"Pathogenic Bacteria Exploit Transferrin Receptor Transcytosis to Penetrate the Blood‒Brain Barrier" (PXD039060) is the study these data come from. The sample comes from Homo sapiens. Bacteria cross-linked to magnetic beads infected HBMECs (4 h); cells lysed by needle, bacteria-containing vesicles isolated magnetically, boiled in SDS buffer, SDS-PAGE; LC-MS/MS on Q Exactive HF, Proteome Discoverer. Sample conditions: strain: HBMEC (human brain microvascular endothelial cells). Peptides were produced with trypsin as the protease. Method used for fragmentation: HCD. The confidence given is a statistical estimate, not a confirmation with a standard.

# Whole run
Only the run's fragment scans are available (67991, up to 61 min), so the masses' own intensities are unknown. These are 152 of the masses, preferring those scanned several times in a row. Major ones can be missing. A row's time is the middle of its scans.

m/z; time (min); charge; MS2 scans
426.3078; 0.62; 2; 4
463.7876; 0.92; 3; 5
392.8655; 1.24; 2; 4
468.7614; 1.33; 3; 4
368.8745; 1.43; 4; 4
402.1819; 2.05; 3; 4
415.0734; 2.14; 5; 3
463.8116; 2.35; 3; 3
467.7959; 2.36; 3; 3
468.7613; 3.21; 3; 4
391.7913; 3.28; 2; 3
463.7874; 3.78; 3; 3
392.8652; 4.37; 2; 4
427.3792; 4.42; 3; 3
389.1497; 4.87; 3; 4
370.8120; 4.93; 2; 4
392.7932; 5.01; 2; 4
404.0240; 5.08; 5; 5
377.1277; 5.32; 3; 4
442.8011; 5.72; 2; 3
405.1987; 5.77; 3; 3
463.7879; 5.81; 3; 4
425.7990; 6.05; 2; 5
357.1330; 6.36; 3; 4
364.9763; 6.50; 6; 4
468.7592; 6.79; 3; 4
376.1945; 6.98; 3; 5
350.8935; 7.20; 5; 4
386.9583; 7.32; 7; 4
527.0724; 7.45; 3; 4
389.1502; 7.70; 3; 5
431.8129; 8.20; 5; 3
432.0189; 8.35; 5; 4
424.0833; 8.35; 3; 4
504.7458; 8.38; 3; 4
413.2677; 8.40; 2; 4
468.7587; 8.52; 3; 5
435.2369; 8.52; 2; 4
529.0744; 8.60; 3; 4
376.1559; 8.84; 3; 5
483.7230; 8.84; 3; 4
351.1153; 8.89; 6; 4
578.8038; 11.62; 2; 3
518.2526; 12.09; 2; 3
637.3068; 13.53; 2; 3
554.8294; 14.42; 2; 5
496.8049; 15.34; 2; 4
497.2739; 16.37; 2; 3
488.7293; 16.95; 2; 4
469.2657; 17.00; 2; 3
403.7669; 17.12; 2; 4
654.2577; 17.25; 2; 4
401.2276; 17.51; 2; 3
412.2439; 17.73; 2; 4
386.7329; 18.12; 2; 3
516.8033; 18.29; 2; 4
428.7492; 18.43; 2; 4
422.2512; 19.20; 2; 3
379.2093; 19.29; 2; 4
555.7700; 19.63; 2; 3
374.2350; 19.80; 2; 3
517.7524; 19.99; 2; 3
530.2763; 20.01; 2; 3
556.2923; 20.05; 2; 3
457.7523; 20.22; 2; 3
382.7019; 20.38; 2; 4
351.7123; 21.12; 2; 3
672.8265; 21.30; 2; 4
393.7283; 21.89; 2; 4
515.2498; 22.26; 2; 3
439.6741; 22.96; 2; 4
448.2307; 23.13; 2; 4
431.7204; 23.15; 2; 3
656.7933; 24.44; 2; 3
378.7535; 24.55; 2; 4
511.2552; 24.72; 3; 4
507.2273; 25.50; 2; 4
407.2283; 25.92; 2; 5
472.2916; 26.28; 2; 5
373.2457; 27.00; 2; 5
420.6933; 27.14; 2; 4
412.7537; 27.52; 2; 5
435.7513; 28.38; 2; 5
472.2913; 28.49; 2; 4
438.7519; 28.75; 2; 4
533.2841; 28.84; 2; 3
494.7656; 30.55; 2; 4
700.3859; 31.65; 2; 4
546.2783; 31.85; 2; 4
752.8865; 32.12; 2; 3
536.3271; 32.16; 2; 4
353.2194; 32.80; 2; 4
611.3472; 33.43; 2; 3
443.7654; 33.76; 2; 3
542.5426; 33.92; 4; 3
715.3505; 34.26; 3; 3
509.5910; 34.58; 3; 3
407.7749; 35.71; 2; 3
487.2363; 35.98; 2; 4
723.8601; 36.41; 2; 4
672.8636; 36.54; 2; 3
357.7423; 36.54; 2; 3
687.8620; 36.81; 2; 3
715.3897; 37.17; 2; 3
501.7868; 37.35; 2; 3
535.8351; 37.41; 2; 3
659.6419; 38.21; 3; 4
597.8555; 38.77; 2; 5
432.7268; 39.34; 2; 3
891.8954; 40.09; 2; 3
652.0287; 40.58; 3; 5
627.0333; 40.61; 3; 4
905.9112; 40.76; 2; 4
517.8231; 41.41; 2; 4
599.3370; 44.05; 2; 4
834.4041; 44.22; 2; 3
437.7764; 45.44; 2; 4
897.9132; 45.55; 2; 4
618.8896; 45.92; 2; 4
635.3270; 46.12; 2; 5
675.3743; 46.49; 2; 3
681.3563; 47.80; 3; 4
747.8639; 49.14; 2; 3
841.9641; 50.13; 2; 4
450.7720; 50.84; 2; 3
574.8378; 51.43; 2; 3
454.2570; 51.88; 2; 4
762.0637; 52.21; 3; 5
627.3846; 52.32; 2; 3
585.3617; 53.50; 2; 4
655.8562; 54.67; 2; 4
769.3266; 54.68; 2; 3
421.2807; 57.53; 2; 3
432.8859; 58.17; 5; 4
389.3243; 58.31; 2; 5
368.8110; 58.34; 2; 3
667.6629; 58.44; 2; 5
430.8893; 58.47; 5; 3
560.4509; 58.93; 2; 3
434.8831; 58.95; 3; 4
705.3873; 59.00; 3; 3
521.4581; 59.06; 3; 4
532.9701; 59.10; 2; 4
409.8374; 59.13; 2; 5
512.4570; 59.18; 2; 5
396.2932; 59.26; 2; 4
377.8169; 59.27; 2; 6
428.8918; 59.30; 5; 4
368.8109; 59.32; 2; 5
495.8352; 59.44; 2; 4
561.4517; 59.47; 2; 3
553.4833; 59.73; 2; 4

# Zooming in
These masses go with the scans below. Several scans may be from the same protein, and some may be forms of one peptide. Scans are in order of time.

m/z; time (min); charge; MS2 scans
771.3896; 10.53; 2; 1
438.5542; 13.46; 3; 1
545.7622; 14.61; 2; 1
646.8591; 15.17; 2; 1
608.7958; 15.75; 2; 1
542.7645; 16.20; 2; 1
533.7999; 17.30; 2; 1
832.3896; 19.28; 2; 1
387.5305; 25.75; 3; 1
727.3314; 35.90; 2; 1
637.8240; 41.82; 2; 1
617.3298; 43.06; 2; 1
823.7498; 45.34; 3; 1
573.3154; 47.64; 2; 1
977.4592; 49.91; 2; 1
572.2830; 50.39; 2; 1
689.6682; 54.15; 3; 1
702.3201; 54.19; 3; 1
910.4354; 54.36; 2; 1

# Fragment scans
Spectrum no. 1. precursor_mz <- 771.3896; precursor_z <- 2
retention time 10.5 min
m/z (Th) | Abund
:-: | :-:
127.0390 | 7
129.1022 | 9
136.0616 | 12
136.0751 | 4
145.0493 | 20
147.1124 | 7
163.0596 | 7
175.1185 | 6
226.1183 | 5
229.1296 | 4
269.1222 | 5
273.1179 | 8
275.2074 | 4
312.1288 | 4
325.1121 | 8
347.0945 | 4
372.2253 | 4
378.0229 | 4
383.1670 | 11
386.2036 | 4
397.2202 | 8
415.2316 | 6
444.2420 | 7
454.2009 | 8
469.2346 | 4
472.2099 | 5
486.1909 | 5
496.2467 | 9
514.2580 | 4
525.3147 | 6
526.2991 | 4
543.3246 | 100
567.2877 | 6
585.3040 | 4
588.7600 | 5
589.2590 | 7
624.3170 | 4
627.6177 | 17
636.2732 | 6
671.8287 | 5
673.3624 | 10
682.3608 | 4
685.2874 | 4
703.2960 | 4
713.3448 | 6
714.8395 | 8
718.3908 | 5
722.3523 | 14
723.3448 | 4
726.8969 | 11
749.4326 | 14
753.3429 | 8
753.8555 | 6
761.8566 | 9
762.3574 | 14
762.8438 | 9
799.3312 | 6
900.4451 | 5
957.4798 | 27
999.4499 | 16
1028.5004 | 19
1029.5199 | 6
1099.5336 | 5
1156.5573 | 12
ID: LSGGAGAAGGGGADPGNKK
Reliability: 99%
From: Transcriptional repressor protein YY1 (YY1, P25490)
Peak labels: 129.10: y1-H2O+, 147.11: y1+, 269.12: int PGN, 273.12: int SGGA, 275.21: y2+, 372.23: y3-NH3+, 386.20: b5+, 397.22: int PGNK, 496.25: b7-H2O+, 514.26: b7+, 526.30: y5-NH3+, 543.32: y5+, 567.29: b8-H2O+, 585.30: b8+, 624.32: b9-H2O+, 714.84: y18++, 900.45: y10+, 957.48: y11+, 999.45: b14+, 1028.50: y12+, 1099.53: y13+, 1156.56: y14+

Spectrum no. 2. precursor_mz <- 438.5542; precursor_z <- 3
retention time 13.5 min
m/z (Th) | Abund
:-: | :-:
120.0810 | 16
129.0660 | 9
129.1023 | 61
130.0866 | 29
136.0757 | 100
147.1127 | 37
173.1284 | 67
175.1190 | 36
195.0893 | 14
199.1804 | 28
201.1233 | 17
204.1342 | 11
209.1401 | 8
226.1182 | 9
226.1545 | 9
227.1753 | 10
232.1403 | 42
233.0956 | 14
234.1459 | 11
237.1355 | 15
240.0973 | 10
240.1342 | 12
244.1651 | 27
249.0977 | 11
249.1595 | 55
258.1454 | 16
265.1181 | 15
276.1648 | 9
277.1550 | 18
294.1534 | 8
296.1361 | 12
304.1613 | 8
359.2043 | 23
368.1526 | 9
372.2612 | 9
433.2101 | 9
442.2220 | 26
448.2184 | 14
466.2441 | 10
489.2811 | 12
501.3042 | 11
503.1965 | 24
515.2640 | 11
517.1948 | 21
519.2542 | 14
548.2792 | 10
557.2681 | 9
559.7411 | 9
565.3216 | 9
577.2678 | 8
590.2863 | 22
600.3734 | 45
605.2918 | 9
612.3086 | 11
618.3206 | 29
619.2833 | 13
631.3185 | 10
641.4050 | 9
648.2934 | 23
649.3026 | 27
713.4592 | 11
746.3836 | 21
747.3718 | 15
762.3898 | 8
ID: SLTEHGVAATDGR
Reliability: 99%
From: Multiple PDZ domain protein (MPDZ, O75970)
Peak labels: 173.13: a2+, 175.12: y1+, 201.12: b2+, 232.14: y2+, 442.22: y9++, 448.22: y4+, 519.25: y5+, 557.27: y11++, 590.29: y6+, 605.29: y12-NH3++, 746.38: y8+

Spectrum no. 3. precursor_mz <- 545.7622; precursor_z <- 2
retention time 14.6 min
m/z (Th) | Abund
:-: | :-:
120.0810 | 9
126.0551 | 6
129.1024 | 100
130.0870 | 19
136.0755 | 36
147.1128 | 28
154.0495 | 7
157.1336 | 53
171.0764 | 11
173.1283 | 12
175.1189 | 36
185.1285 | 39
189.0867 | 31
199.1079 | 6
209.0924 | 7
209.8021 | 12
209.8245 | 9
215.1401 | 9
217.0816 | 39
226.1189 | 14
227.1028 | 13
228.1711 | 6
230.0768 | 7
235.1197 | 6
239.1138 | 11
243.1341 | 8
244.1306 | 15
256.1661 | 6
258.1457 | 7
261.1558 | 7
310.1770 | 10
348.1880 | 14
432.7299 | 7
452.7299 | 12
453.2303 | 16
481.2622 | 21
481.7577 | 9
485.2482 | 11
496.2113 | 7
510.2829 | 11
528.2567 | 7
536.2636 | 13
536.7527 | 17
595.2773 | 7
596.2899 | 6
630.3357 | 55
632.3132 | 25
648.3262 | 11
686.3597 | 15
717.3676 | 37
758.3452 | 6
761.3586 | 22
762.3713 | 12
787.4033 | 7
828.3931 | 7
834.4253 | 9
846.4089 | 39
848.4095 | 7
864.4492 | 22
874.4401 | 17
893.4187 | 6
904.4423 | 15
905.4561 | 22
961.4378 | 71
ID: SELEFHNSK
Reliability: 95%
From: Periplakin (PPL, O60437)
Peak labels: 120.08: imm F, 129.10: y1-H2O+, 130.09: y1-NH3+, 147.11: y1+, 189.09: a2+, 217.08: b2+, 348.19: y3+, 485.25: y4+, 536.75: parent-H2O++, 632.31: y5+, 761.36: y6+, 874.44: y7+

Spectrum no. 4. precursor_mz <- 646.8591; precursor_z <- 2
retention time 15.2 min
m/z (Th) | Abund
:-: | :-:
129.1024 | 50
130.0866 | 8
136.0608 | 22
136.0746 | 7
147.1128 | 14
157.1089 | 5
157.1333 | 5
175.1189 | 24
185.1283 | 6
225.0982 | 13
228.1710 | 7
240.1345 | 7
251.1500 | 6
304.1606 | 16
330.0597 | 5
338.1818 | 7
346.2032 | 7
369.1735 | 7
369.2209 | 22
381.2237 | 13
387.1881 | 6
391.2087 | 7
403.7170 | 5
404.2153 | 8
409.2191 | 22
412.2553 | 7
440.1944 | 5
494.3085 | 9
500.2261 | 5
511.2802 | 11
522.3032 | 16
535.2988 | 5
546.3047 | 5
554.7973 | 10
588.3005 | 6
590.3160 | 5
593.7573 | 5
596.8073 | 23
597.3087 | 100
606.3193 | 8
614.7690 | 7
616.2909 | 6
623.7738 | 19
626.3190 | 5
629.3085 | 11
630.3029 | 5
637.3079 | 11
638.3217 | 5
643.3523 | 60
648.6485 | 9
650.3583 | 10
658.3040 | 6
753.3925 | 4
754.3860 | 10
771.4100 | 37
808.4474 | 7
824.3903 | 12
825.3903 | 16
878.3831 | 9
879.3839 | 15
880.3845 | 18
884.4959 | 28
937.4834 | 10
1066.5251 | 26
ID: LASHIQPGTVNR
Reliability: 99%
From: Transcriptional repressor p66-beta (GATAD2B, Q8WXI9)
Peak labels: 157.11: y1-H2O+, 157.13: a2+, 175.12: y1+, 185.13: b2+, 338.18: int SHI, 381.22: a4+, 391.21: b4-H2O+, 409.22: b4+, 494.31: a5+, 511.28: y9++, 522.30: b5+, 546.30: y5+, 554.80: y10++, 590.32: y11++, 626.32: y6-NH3+, 643.35: y6+, 650.36: b6+, 753.39: y7-H2O+, 754.39: y7-NH3+, 771.41: y7+, 884.50: y8+

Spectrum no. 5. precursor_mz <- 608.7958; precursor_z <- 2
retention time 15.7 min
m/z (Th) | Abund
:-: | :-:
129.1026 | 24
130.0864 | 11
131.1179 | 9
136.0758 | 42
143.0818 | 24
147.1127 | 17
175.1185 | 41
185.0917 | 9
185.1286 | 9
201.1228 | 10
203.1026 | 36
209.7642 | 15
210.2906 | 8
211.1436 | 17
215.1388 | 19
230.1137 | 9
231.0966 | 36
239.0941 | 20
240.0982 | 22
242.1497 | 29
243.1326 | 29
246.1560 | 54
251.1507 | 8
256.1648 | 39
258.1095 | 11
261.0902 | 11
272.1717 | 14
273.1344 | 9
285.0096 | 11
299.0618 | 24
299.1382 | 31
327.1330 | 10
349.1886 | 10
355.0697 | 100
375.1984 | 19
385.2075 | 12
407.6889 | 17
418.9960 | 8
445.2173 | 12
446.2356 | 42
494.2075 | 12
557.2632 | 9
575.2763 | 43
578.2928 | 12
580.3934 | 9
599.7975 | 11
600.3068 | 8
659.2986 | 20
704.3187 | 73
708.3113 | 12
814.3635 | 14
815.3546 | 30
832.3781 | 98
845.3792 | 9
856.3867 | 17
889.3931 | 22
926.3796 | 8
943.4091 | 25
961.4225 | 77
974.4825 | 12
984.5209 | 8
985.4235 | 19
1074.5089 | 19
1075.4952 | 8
ID: AALEQEEAEAR
Reliability: 99%
From: Periplakin (PPL, O60437)
Peak labels: 143.08: b2+, 175.12: y1+, 185.13: int AL, 215.14: int LE-CO, 230.11: int EQ-CO, 240.10: int EQ-H2O, 243.13: int LE, 246.16: y2+, 256.16: b3+, 258.11: int EQ, 375.20: y3+, 385.21: b4+, 407.69: y7-H2O++, 446.24: y4+, 557.26: y5-H2O+, 575.28: y5+, 704.32: y6+, 814.36: y7-H2O+, 815.35: y7-NH3+, 832.38: y7+, 943.41: y8-H2O+, 961.42: y8+, 1074.51: y9+

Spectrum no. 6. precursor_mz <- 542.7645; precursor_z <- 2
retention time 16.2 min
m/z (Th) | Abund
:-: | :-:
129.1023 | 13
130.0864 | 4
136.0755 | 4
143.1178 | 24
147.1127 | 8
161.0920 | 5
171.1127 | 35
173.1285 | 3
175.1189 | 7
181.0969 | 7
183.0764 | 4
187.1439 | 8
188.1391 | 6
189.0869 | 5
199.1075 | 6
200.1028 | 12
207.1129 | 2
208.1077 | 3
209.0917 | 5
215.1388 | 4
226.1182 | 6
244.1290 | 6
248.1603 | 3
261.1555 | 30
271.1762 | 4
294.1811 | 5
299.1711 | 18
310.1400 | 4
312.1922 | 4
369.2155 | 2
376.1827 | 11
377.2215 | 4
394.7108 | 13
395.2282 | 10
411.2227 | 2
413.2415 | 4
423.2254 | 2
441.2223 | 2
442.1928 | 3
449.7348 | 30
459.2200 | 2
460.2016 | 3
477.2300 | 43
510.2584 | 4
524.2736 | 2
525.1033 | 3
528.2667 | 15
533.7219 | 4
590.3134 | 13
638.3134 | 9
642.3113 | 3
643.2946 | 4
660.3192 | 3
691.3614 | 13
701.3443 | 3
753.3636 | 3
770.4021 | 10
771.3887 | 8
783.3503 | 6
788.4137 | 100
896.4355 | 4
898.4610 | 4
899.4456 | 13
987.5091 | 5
ID: TSLNEEYTK
Reliability: 80%
From: DNA mismatch repair protein Msh2 (MSH2, P43246), if the peptide is right
Peak labels: 129.10: y1-H2O+, 130.09: y1-NH3+, 136.08: imm Y, 147.11: y1+, 161.09: a2+, 189.09: b2+, 248.16: y2+, 411.22: y3+, 783.35: y6+, 896.44: y7+

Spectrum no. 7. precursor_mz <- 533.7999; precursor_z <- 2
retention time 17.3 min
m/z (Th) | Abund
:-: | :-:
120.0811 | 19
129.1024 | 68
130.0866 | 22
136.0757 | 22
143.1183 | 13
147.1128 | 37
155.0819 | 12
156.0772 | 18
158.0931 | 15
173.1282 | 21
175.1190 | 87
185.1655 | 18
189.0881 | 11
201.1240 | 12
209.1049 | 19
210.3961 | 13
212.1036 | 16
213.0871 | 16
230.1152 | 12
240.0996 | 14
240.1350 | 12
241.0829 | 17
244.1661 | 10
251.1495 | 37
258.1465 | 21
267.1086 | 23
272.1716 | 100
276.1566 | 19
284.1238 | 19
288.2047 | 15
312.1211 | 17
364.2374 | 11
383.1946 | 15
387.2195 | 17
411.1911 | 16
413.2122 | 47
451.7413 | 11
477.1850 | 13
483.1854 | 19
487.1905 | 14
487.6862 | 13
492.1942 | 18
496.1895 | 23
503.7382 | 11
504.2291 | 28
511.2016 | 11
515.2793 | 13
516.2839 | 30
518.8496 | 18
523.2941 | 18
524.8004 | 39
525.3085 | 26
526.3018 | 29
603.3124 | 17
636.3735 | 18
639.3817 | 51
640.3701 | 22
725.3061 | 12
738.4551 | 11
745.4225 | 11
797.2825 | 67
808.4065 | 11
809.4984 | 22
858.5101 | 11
ID: QEAVLLHEK
Reliability: 99%
From: Intraflagellar transport protein 74 homolog (IFT74, Q96LB3)
Peak labels: 129.10: y1-H2O+, 130.09: y1-NH3+, 147.11: y1+, 230.12: a2+, 240.10: b2-H2O+, 241.08: b2-NH3+, 258.15: y2-H2O+, 276.16: y2+, 312.12: b3-NH3+, 364.24: int LLH, 387.22: b7-H2O++, 411.19: b4-NH3+, 413.21: y3+, 451.74: b8-H2O++, 523.29: b5-H2O+, 524.80: parent-H2O++, 526.30: y4+, 636.37: b6-H2O+, 639.38: y5+, 738.46: y6+, 809.50: y7+

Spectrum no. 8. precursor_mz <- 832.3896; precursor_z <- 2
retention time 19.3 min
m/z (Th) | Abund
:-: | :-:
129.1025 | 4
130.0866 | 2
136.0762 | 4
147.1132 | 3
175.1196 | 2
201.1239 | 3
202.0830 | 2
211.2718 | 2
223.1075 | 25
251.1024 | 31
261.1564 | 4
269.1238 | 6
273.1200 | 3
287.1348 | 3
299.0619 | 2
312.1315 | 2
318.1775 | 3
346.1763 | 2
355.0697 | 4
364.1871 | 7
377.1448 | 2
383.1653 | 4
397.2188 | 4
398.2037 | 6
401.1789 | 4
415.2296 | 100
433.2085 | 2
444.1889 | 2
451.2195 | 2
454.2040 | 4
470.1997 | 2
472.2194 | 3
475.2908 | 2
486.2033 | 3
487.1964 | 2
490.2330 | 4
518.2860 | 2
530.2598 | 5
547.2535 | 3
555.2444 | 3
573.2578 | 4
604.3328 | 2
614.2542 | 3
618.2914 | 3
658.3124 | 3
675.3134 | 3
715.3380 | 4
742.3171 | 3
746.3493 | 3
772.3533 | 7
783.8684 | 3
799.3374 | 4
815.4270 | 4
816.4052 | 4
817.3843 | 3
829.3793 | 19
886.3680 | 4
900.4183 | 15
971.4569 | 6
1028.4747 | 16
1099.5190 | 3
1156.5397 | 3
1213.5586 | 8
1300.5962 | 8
ID: SYLSGGAGAAGGGGADPGNK
Reliability: 99%
From: Transcriptional repressor protein YY1 (YY1, P25490)
Peak labels: 129.10: y1-H2O+, 130.09: y1-NH3+, 136.08: imm Y, 147.11: y1+, 201.12: int LS, 202.08: int SGG, 223.11: a2+, 251.10: b2+, 261.16: y2+, 269.12: int PGN, 273.12: int SGGA, 318.18: y3+, 346.18: b3-H2O+, 364.19: b3+, 397.22: y4-H2O+, 398.20: y4-NH3+, 415.23: y4+, 433.21: b4-H2O+, 451.22: b4+, 490.23: b5-H2O+, 530.26: y5+, 547.25: b6-H2O+, 618.29: b7-H2O+, 658.31: y7+, 675.31: b8-H2O+, 715.34: y8+, 746.35: b9-H2O+, 772.35: y9+, 817.38: b10-H2O+, 829.38: y10+, 900.42: y11+, 971.46: y12+, 1028.47: y13+, 1099.52: y14+, 1156.54: y15+, 1213.56: y16+, 1300.60: y17+

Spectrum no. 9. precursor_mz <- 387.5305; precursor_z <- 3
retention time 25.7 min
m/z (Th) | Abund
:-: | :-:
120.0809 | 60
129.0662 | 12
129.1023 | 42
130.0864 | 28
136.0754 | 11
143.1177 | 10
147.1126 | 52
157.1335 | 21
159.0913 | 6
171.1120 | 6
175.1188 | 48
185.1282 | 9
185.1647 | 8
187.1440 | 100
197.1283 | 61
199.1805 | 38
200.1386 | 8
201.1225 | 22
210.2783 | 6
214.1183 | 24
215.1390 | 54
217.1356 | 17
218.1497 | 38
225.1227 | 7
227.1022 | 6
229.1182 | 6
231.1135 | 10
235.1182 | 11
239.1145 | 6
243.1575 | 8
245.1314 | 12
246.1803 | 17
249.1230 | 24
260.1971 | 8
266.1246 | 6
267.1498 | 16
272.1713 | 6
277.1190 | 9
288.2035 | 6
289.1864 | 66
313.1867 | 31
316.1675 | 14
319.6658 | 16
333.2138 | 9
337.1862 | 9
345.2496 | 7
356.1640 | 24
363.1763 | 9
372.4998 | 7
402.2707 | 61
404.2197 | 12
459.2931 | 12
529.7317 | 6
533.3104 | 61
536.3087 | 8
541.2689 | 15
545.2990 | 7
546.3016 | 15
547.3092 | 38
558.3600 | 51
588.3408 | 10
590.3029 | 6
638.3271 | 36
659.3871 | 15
ID: VEFFPHQEK
Reliability: 99%
From: RNA-binding protein 26 (RBM26, Q5T8P6)
Peak labels: 120.08: imm F, 129.10: y1-H2O+, 130.09: y1-NH3+, 147.11: y1+, 201.12: a2+, 229.12: b2+, 319.67: y5++, 404.22: y3+, 541.27: y4+, 638.33: y5+

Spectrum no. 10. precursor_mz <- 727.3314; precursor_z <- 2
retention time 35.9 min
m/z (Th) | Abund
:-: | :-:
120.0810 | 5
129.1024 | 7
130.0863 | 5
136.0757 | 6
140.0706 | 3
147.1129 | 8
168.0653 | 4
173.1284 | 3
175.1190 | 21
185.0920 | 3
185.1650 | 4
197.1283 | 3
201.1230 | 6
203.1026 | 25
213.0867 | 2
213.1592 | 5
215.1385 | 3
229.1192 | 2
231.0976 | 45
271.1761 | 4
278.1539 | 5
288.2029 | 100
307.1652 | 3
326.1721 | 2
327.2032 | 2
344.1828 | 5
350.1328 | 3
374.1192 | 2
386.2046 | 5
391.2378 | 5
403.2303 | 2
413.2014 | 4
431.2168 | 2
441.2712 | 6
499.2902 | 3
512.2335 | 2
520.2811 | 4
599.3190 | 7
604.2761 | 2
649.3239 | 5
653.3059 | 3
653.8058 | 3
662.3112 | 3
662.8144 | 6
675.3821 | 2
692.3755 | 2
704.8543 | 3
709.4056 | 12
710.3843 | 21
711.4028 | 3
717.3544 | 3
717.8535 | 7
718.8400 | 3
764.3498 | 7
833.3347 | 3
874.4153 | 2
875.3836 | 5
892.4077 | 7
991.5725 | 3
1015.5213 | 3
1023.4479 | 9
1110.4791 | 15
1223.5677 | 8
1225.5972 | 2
ID: TELSMQDEELMK
Reliability: 99%
From: Mitochondrial import inner membrane translocase subunit Tim10 (TIMM10, P62072)
Peak labels: 129.10: y1-H2O+, 130.09: y1-NH3+, 147.11: y1+, 203.10: a2+, 213.09: b2-H2O+, 231.10: b2+, 278.15: y2+, 326.17: b3-H2O+, 344.18: b3+, 374.12: int DEE, 391.24: y3+, 413.20: b4-H2O+, 431.22: b4+, 512.23: y8++, 520.28: y4+, 649.32: y5+, 764.35: y6+, 875.38: y7-NH3+, 892.41: y7+, 1023.45: y8+, 1110.48: y9+, 1223.57: y10+

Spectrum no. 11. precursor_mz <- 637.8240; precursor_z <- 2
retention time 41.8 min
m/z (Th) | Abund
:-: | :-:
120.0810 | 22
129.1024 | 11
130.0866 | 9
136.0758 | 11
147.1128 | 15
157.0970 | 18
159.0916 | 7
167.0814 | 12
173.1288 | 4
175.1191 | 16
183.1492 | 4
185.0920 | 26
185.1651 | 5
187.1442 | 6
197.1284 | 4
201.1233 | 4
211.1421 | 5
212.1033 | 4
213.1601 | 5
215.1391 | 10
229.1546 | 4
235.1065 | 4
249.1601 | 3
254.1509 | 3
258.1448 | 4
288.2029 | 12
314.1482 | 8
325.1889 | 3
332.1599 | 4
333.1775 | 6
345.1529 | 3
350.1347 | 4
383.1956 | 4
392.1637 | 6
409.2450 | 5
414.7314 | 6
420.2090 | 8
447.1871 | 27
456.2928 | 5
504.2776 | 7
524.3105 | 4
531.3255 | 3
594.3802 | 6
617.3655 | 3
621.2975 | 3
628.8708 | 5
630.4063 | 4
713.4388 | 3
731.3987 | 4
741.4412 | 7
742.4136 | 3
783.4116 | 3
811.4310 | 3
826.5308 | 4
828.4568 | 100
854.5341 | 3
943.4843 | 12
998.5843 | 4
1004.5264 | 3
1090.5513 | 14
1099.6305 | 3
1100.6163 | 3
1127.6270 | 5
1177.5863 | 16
ID: PSFDPNLSELR
Reliability: 99%
From: DNA mismatch repair protein Msh2 (MSH2, P43246)
Peak labels: 120.08: imm F, 157.10: a2+, 167.08: b2-H2O+, 173.13: int LS-CO, 175.12: y1+, 185.09: b2+, 201.12: int LS, 212.10: int PN, 235.11: int SF, 288.20: y2+, 314.15: b3-H2O+, 325.19: int PNL, 332.16: b3+, 350.13: int SFD, 414.73: y7++, 447.19: b4+, 504.28: y4+, 617.37: y5+, 731.40: y6+, 811.43: y7-NH3+, 828.46: y7+, 943.48: y8+, 1090.55: y9+, 1177.59: y10+

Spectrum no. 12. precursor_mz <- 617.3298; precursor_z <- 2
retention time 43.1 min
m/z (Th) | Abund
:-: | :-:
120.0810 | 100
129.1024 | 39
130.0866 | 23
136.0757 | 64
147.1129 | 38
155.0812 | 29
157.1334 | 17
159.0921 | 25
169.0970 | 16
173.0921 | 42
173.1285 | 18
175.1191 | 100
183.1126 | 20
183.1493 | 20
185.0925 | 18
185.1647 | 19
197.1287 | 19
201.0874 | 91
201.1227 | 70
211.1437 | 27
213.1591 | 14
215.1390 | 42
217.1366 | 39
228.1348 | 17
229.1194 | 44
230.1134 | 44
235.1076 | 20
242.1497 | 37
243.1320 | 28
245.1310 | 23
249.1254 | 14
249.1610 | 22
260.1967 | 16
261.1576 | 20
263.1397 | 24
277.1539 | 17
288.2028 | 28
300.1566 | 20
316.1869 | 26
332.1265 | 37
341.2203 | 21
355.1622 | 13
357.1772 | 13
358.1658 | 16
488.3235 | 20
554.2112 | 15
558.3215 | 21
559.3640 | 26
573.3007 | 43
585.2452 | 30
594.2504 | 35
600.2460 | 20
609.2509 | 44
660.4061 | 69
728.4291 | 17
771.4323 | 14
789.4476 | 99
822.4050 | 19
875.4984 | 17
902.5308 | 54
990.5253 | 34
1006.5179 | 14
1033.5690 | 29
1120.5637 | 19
ID: AEMLETASILR
Reliability: 99%
From: DNA mismatch repair protein Msh2 (MSH2, P43246)
Peak labels: 173.09: a2+, 175.12: y1+, 201.09: b2+, 288.20: y2+, 332.13: b3+, 488.32: y4+, 559.36: y5+, 573.30: y10-NH3++, 660.41: y6+, 771.43: y7-H2O+, 789.45: y7+, 902.53: y8+, 1033.57: y9+

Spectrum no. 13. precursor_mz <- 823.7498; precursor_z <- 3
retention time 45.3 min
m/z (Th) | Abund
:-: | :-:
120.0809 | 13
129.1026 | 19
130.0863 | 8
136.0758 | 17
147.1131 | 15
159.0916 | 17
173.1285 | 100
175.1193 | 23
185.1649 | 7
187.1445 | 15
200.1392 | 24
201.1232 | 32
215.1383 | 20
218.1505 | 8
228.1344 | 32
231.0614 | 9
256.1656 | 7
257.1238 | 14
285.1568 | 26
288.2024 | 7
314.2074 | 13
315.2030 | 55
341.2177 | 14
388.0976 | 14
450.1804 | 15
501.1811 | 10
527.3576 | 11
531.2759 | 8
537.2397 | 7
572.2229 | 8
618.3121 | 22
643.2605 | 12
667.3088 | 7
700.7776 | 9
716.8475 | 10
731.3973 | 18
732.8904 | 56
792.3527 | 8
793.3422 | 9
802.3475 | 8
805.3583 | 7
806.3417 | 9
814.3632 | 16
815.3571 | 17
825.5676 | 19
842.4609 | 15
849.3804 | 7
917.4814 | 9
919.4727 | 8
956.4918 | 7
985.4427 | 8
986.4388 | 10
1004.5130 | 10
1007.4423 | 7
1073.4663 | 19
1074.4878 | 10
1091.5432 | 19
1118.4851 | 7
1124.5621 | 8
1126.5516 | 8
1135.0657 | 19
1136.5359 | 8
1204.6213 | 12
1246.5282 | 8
ID: SISNQANVHQSVISSWLSTDPAK
Reliability: 99%
From: Nucleoporin Nup43 (NUP43, Q8NFH3)
Peak labels: 129.10: y1-H2O+, 130.09: y1-NH3+, 147.11: y1+, 159.09: imm W, 173.13: a2+, 200.14: y2-H2O+, 201.12: b2+, 218.15: y2+, 285.16: int ANV, 315.20: y3+, 531.28: y5+, 618.31: y6+, 731.40: y7+, 917.48: y8+, 1004.51: y9+, 1091.54: y10+, 1126.55: b21++, 1135.07: y21++, 1204.62: y11+

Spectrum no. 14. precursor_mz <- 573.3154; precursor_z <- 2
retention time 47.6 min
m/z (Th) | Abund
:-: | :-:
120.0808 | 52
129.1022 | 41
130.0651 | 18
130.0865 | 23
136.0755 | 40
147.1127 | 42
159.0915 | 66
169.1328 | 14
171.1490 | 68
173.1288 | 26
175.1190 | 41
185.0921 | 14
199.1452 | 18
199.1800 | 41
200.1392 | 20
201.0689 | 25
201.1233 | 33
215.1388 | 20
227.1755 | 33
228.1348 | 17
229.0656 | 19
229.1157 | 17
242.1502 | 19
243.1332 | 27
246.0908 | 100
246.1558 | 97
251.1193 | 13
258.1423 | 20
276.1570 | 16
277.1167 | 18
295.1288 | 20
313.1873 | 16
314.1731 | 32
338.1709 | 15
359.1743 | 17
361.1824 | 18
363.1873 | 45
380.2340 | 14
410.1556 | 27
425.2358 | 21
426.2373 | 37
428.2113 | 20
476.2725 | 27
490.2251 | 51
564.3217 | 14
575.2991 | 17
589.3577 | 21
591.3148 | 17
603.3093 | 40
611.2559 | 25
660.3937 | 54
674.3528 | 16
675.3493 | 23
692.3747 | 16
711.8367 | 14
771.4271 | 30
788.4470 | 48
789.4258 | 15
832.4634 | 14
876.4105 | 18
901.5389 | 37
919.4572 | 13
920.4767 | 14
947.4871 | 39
ID: VVDLQAMLEK
Reliability: 99%
From: Pericentrin (PCNT, O95613)
Peak labels: 129.10: y1-H2O+, 130.09: y1-NH3+, 147.11: y1+, 171.15: a2+, 199.15: b2+, 258.14: y2-H2O+, 276.16: y2+, 314.17: b3+, 591.31: y5+, 832.46: y7+, 947.49: y8+

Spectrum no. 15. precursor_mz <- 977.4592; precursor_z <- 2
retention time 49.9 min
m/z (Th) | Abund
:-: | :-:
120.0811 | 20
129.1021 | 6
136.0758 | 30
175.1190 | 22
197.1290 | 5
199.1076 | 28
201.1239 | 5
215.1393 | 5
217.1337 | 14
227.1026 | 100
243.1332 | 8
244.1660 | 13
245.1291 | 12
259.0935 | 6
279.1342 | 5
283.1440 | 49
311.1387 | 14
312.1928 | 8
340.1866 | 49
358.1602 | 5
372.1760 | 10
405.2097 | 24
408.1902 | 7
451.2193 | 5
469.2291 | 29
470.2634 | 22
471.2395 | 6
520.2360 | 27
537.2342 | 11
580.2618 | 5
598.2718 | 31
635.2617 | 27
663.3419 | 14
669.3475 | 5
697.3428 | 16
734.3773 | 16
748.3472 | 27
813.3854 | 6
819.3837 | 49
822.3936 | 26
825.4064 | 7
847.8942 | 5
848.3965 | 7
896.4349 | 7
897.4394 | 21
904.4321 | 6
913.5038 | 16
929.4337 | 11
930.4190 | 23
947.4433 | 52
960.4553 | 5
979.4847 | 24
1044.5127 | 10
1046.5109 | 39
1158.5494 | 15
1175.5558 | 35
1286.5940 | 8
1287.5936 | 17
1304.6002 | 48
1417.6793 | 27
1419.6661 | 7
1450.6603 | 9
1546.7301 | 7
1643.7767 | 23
ID: FYPEIEEVQALDDTER
Reliability: 99%
From: Deoxyuridine 5'-triphosphate nucleotidohydrolase, mitochondrial (DUT, P33316)
Peak labels: 120.08: imm F, 136.08: imm Y, 175.12: y1+, 199.11: int PE-CO, 215.14: int EI-CO, 227.10: int PE, 243.13: int EI, 259.09: int EE, 283.14: a2+, 311.14: b2+, 340.19: int PEI, 358.16: int EEV, 372.18: int EIE, 405.21: y3+, 408.19: b3+, 469.23: int PEIE, 520.24: y4+, 537.23: b4+, 598.27: int PEIEE, 635.26: y5+, 697.34: int PEIEEV, 748.35: y6+, 813.39: y14-H2O++, 819.38: y7+, 822.39: y14++, 929.43: y8-H2O+, 930.42: y8-NH3+, 947.44: y8+, 1046.51: y9+, 1175.56: y10+, 1286.59: y11-H2O+, 1304.60: y11+, 1417.68: y12+, 1546.73: y13+, 1643.78: y14+

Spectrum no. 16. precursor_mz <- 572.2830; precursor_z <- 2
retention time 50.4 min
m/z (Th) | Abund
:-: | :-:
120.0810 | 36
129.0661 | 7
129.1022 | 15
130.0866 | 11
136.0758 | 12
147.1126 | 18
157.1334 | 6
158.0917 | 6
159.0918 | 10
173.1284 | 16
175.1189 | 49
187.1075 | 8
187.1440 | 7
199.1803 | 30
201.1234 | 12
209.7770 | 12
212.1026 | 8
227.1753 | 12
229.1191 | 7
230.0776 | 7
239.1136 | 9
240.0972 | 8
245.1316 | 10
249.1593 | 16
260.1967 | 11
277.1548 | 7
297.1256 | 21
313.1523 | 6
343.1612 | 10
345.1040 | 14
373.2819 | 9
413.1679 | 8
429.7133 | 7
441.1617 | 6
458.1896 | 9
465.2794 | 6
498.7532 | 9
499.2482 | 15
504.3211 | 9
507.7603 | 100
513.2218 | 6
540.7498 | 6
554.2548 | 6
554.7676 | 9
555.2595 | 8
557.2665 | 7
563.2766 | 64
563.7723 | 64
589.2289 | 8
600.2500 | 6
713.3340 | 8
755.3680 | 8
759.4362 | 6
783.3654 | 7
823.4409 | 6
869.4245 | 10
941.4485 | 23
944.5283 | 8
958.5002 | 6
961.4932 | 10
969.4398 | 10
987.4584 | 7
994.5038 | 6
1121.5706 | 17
ID: QSPAAAEQWR
Reliability: 75%
From: Pericentrin (PCNT, O95613), if the peptide is right
Peak labels: 158.09: y1-NH3+, 159.09: imm W, 175.12: y1+, 313.15: b3+, 343.16: int AAAE, 499.25: y9-H2O++, 563.28: parent-H2O++, 563.77: parent-NH3++, 755.37: a8+, 783.37: b8+, 941.45: a9+, 969.44: b9+

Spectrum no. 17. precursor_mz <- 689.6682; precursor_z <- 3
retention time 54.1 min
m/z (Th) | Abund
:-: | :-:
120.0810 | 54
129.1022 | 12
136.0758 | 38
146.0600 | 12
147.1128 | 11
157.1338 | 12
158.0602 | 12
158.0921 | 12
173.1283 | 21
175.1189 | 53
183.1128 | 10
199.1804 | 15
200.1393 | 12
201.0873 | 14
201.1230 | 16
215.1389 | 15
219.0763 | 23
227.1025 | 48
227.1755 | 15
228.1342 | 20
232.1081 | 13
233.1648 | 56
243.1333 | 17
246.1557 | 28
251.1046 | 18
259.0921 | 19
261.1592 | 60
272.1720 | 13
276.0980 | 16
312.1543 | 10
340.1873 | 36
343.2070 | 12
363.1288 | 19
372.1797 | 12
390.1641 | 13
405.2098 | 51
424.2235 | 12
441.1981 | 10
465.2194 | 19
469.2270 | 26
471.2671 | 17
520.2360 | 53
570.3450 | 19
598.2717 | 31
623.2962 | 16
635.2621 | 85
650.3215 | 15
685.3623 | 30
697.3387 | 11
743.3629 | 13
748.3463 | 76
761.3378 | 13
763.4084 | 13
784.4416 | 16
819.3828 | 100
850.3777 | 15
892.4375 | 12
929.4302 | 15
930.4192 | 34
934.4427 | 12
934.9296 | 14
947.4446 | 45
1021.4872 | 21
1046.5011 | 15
Compared with scan 15, the neutral mass is about 113.08 Da heavier. Shared peaks include that scan's y1+, y3+, y4+, y5+, y6+, y7+, y8+ and y9+. Shifted by that mass: scan 15's b2+ to 424.22 (b3+ here), b4+ to 650.32 (b5+ here).
ID: IFYPEIEEVQALDDTER
Reliability: 99%
From: Deoxyuridine 5'-triphosphate nucleotidohydrolase, mitochondrial (DUT, P33316)
Peak labels: 120.08: imm F, 136.08: imm Y, 158.09: y1-NH3+, 175.12: y1+, 200.14: int VQ-CO, 215.14: int EI-CO, 227.10: int PE, 228.13: int VQ, 233.16: a2+, 243.13: int EI, 259.09: int EE, 261.16: b2+, 340.19: int PEI, 390.16: int YPE, 405.21: y3+, 424.22: b3+, 465.22: y8-H2O++, 469.23: int PEIE, 520.24: y4+, 598.27: int PEIEE, 635.26: y5+, 650.32: b5+, 697.34: int PEIEEV, 748.35: y6+, 763.41: b6+, 819.38: y7+, 892.44: b7+, 929.43: y8-H2O+, 930.42: y8-NH3+, 947.44: y8+, 1021.49: b8+, 1046.50: y9+

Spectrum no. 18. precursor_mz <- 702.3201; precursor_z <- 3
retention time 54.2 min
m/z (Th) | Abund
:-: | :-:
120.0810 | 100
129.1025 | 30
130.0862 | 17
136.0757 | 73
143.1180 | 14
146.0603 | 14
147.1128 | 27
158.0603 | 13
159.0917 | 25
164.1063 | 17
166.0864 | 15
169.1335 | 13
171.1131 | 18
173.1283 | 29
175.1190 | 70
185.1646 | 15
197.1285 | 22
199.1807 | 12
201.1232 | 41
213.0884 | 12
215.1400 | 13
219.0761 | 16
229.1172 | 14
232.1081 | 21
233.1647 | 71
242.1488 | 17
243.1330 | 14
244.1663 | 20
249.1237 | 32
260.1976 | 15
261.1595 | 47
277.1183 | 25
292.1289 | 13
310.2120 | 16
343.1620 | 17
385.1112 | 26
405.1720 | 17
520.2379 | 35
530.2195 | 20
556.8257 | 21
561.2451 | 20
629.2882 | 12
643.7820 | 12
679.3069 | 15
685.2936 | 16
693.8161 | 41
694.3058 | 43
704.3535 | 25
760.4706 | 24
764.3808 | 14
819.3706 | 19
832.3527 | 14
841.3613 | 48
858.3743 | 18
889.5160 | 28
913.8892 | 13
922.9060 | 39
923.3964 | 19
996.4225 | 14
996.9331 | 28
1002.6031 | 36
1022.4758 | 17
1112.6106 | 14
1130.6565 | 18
ID: IFYPEIEEVQALDDTER, carrying a calcium ion in place of two protons (+37.947 Da) at an undetermined site
Reliability: 40%
From: Deoxyuridine 5'-triphosphate nucleotidohydrolase, mitochondrial (DUT, P33316), if the peptide is right
Peak labels: 120.08: imm F, 136.08: imm Y, 175.12: y1+, 233.16: a2+, 261.16: b2+, 520.24: y4+, 561.25: y14+++, 819.37: y7+, 832.35: y14-H2O++, 841.36: y14++, 913.89: y15-H2O++, 922.91: y15++, 996.42: y16++, 996.93: y16++ iso1

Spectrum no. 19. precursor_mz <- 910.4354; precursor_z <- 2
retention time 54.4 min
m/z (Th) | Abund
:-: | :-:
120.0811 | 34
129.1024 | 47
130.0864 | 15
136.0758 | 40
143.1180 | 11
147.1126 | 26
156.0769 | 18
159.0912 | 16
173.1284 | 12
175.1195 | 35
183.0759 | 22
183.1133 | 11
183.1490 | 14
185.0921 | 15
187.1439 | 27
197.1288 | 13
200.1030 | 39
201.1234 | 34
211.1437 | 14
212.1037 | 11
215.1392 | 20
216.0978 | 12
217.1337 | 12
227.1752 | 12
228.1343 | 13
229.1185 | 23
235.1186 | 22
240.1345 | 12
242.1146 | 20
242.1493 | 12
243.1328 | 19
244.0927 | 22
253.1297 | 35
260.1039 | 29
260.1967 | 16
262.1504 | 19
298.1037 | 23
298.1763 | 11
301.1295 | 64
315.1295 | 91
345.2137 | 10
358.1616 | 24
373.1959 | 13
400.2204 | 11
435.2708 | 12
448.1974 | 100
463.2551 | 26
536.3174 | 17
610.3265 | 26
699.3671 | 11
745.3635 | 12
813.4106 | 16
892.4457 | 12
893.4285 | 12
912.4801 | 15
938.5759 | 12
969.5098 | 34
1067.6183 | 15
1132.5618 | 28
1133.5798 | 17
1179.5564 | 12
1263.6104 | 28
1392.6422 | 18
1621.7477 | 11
ID: AQDLEMYGVNYFEIK
Reliability: 99%
From: Radixin (RDX, P35241)
Peak labels: 120.08: imm F, 129.10: y1-H2O+, 130.09: y1-NH3+, 136.08: imm Y, 147.11: y1+, 183.08: b2-NH3+, 200.10: b2+, 260.20: y2+, 298.10: b3-NH3+, 315.13: b3+, 358.16: int DLE, 536.32: y4+, 699.37: y5+, 813.41: y6+, 912.48: y7+, 969.51: y8+, 1132.56: y9+, 1263.61: y10+, 1392.64: y11+

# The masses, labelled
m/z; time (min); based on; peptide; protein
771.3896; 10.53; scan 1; LSGGAGAAGGGGADPGNKK; YY1
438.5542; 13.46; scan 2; SLTEHGVAATDGR; MPDZ
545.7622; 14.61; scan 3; SELEFHNSK; PPL
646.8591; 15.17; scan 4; LASHIQPGTVNR; GATAD2B
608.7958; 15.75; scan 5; AALEQEEAEAR; PPL
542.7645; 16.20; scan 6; TSLNEEYTK (uncertain); MSH2, if the peptide is right
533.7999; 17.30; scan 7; QEAVLLHEK; IFT74
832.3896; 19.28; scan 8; SYLSGGAGAAGGGGADPGNK; YY1
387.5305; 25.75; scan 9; VEFFPHQEK; RBM26
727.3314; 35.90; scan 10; TELSMQDEELMK; TIMM10
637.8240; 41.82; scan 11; PSFDPNLSELR; MSH2
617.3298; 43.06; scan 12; AEMLETASILR; MSH2
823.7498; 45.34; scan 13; SISNQANVHQSVISSWLSTDPAK; NUP43
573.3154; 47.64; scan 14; VVDLQAMLEK; PCNT
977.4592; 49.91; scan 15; FYPEIEEVQALDDTER; DUT
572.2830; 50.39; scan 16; QSPAAAEQWR (uncertain); PCNT, if the peptide is right
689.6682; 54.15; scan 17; IFYPEIEEVQALDDTER; DUT
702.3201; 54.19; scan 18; IFYPEIEEVQALDDTER with a calcium ion in place of two protons (+37.947 Da); the site is not settled (only a guess); DUT, if the peptide is right
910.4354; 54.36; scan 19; AQDLEMYGVNYFEIK; RDX

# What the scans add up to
- Scans 1 and 8: 2 peptides of Transcriptional repressor protein YY1 (YY1, P25490). These scans cover residues 184-204 of its 414 residues.
- Scans 3 and 5: 2 peptides of Periplakin (PPL, O60437). These scans cover residues 1428-1438 and 1545-1553 of its 1756 residues.
- Scans 11 and 12: 2 peptides of DNA mismatch repair protein Msh2 (MSH2, P43246). These scans cover residues 472-482 and 727-737 of its 934 residues. Scan 6 may belong here too.
- Scans 15 and 17: 2 peptides of Deoxyuridine 5'-triphosphate nucleotidohydrolase, mitochondrial (DUT, P33316). These scans cover residues 225-241 of its 252 residues. Scan 18 may belong here too.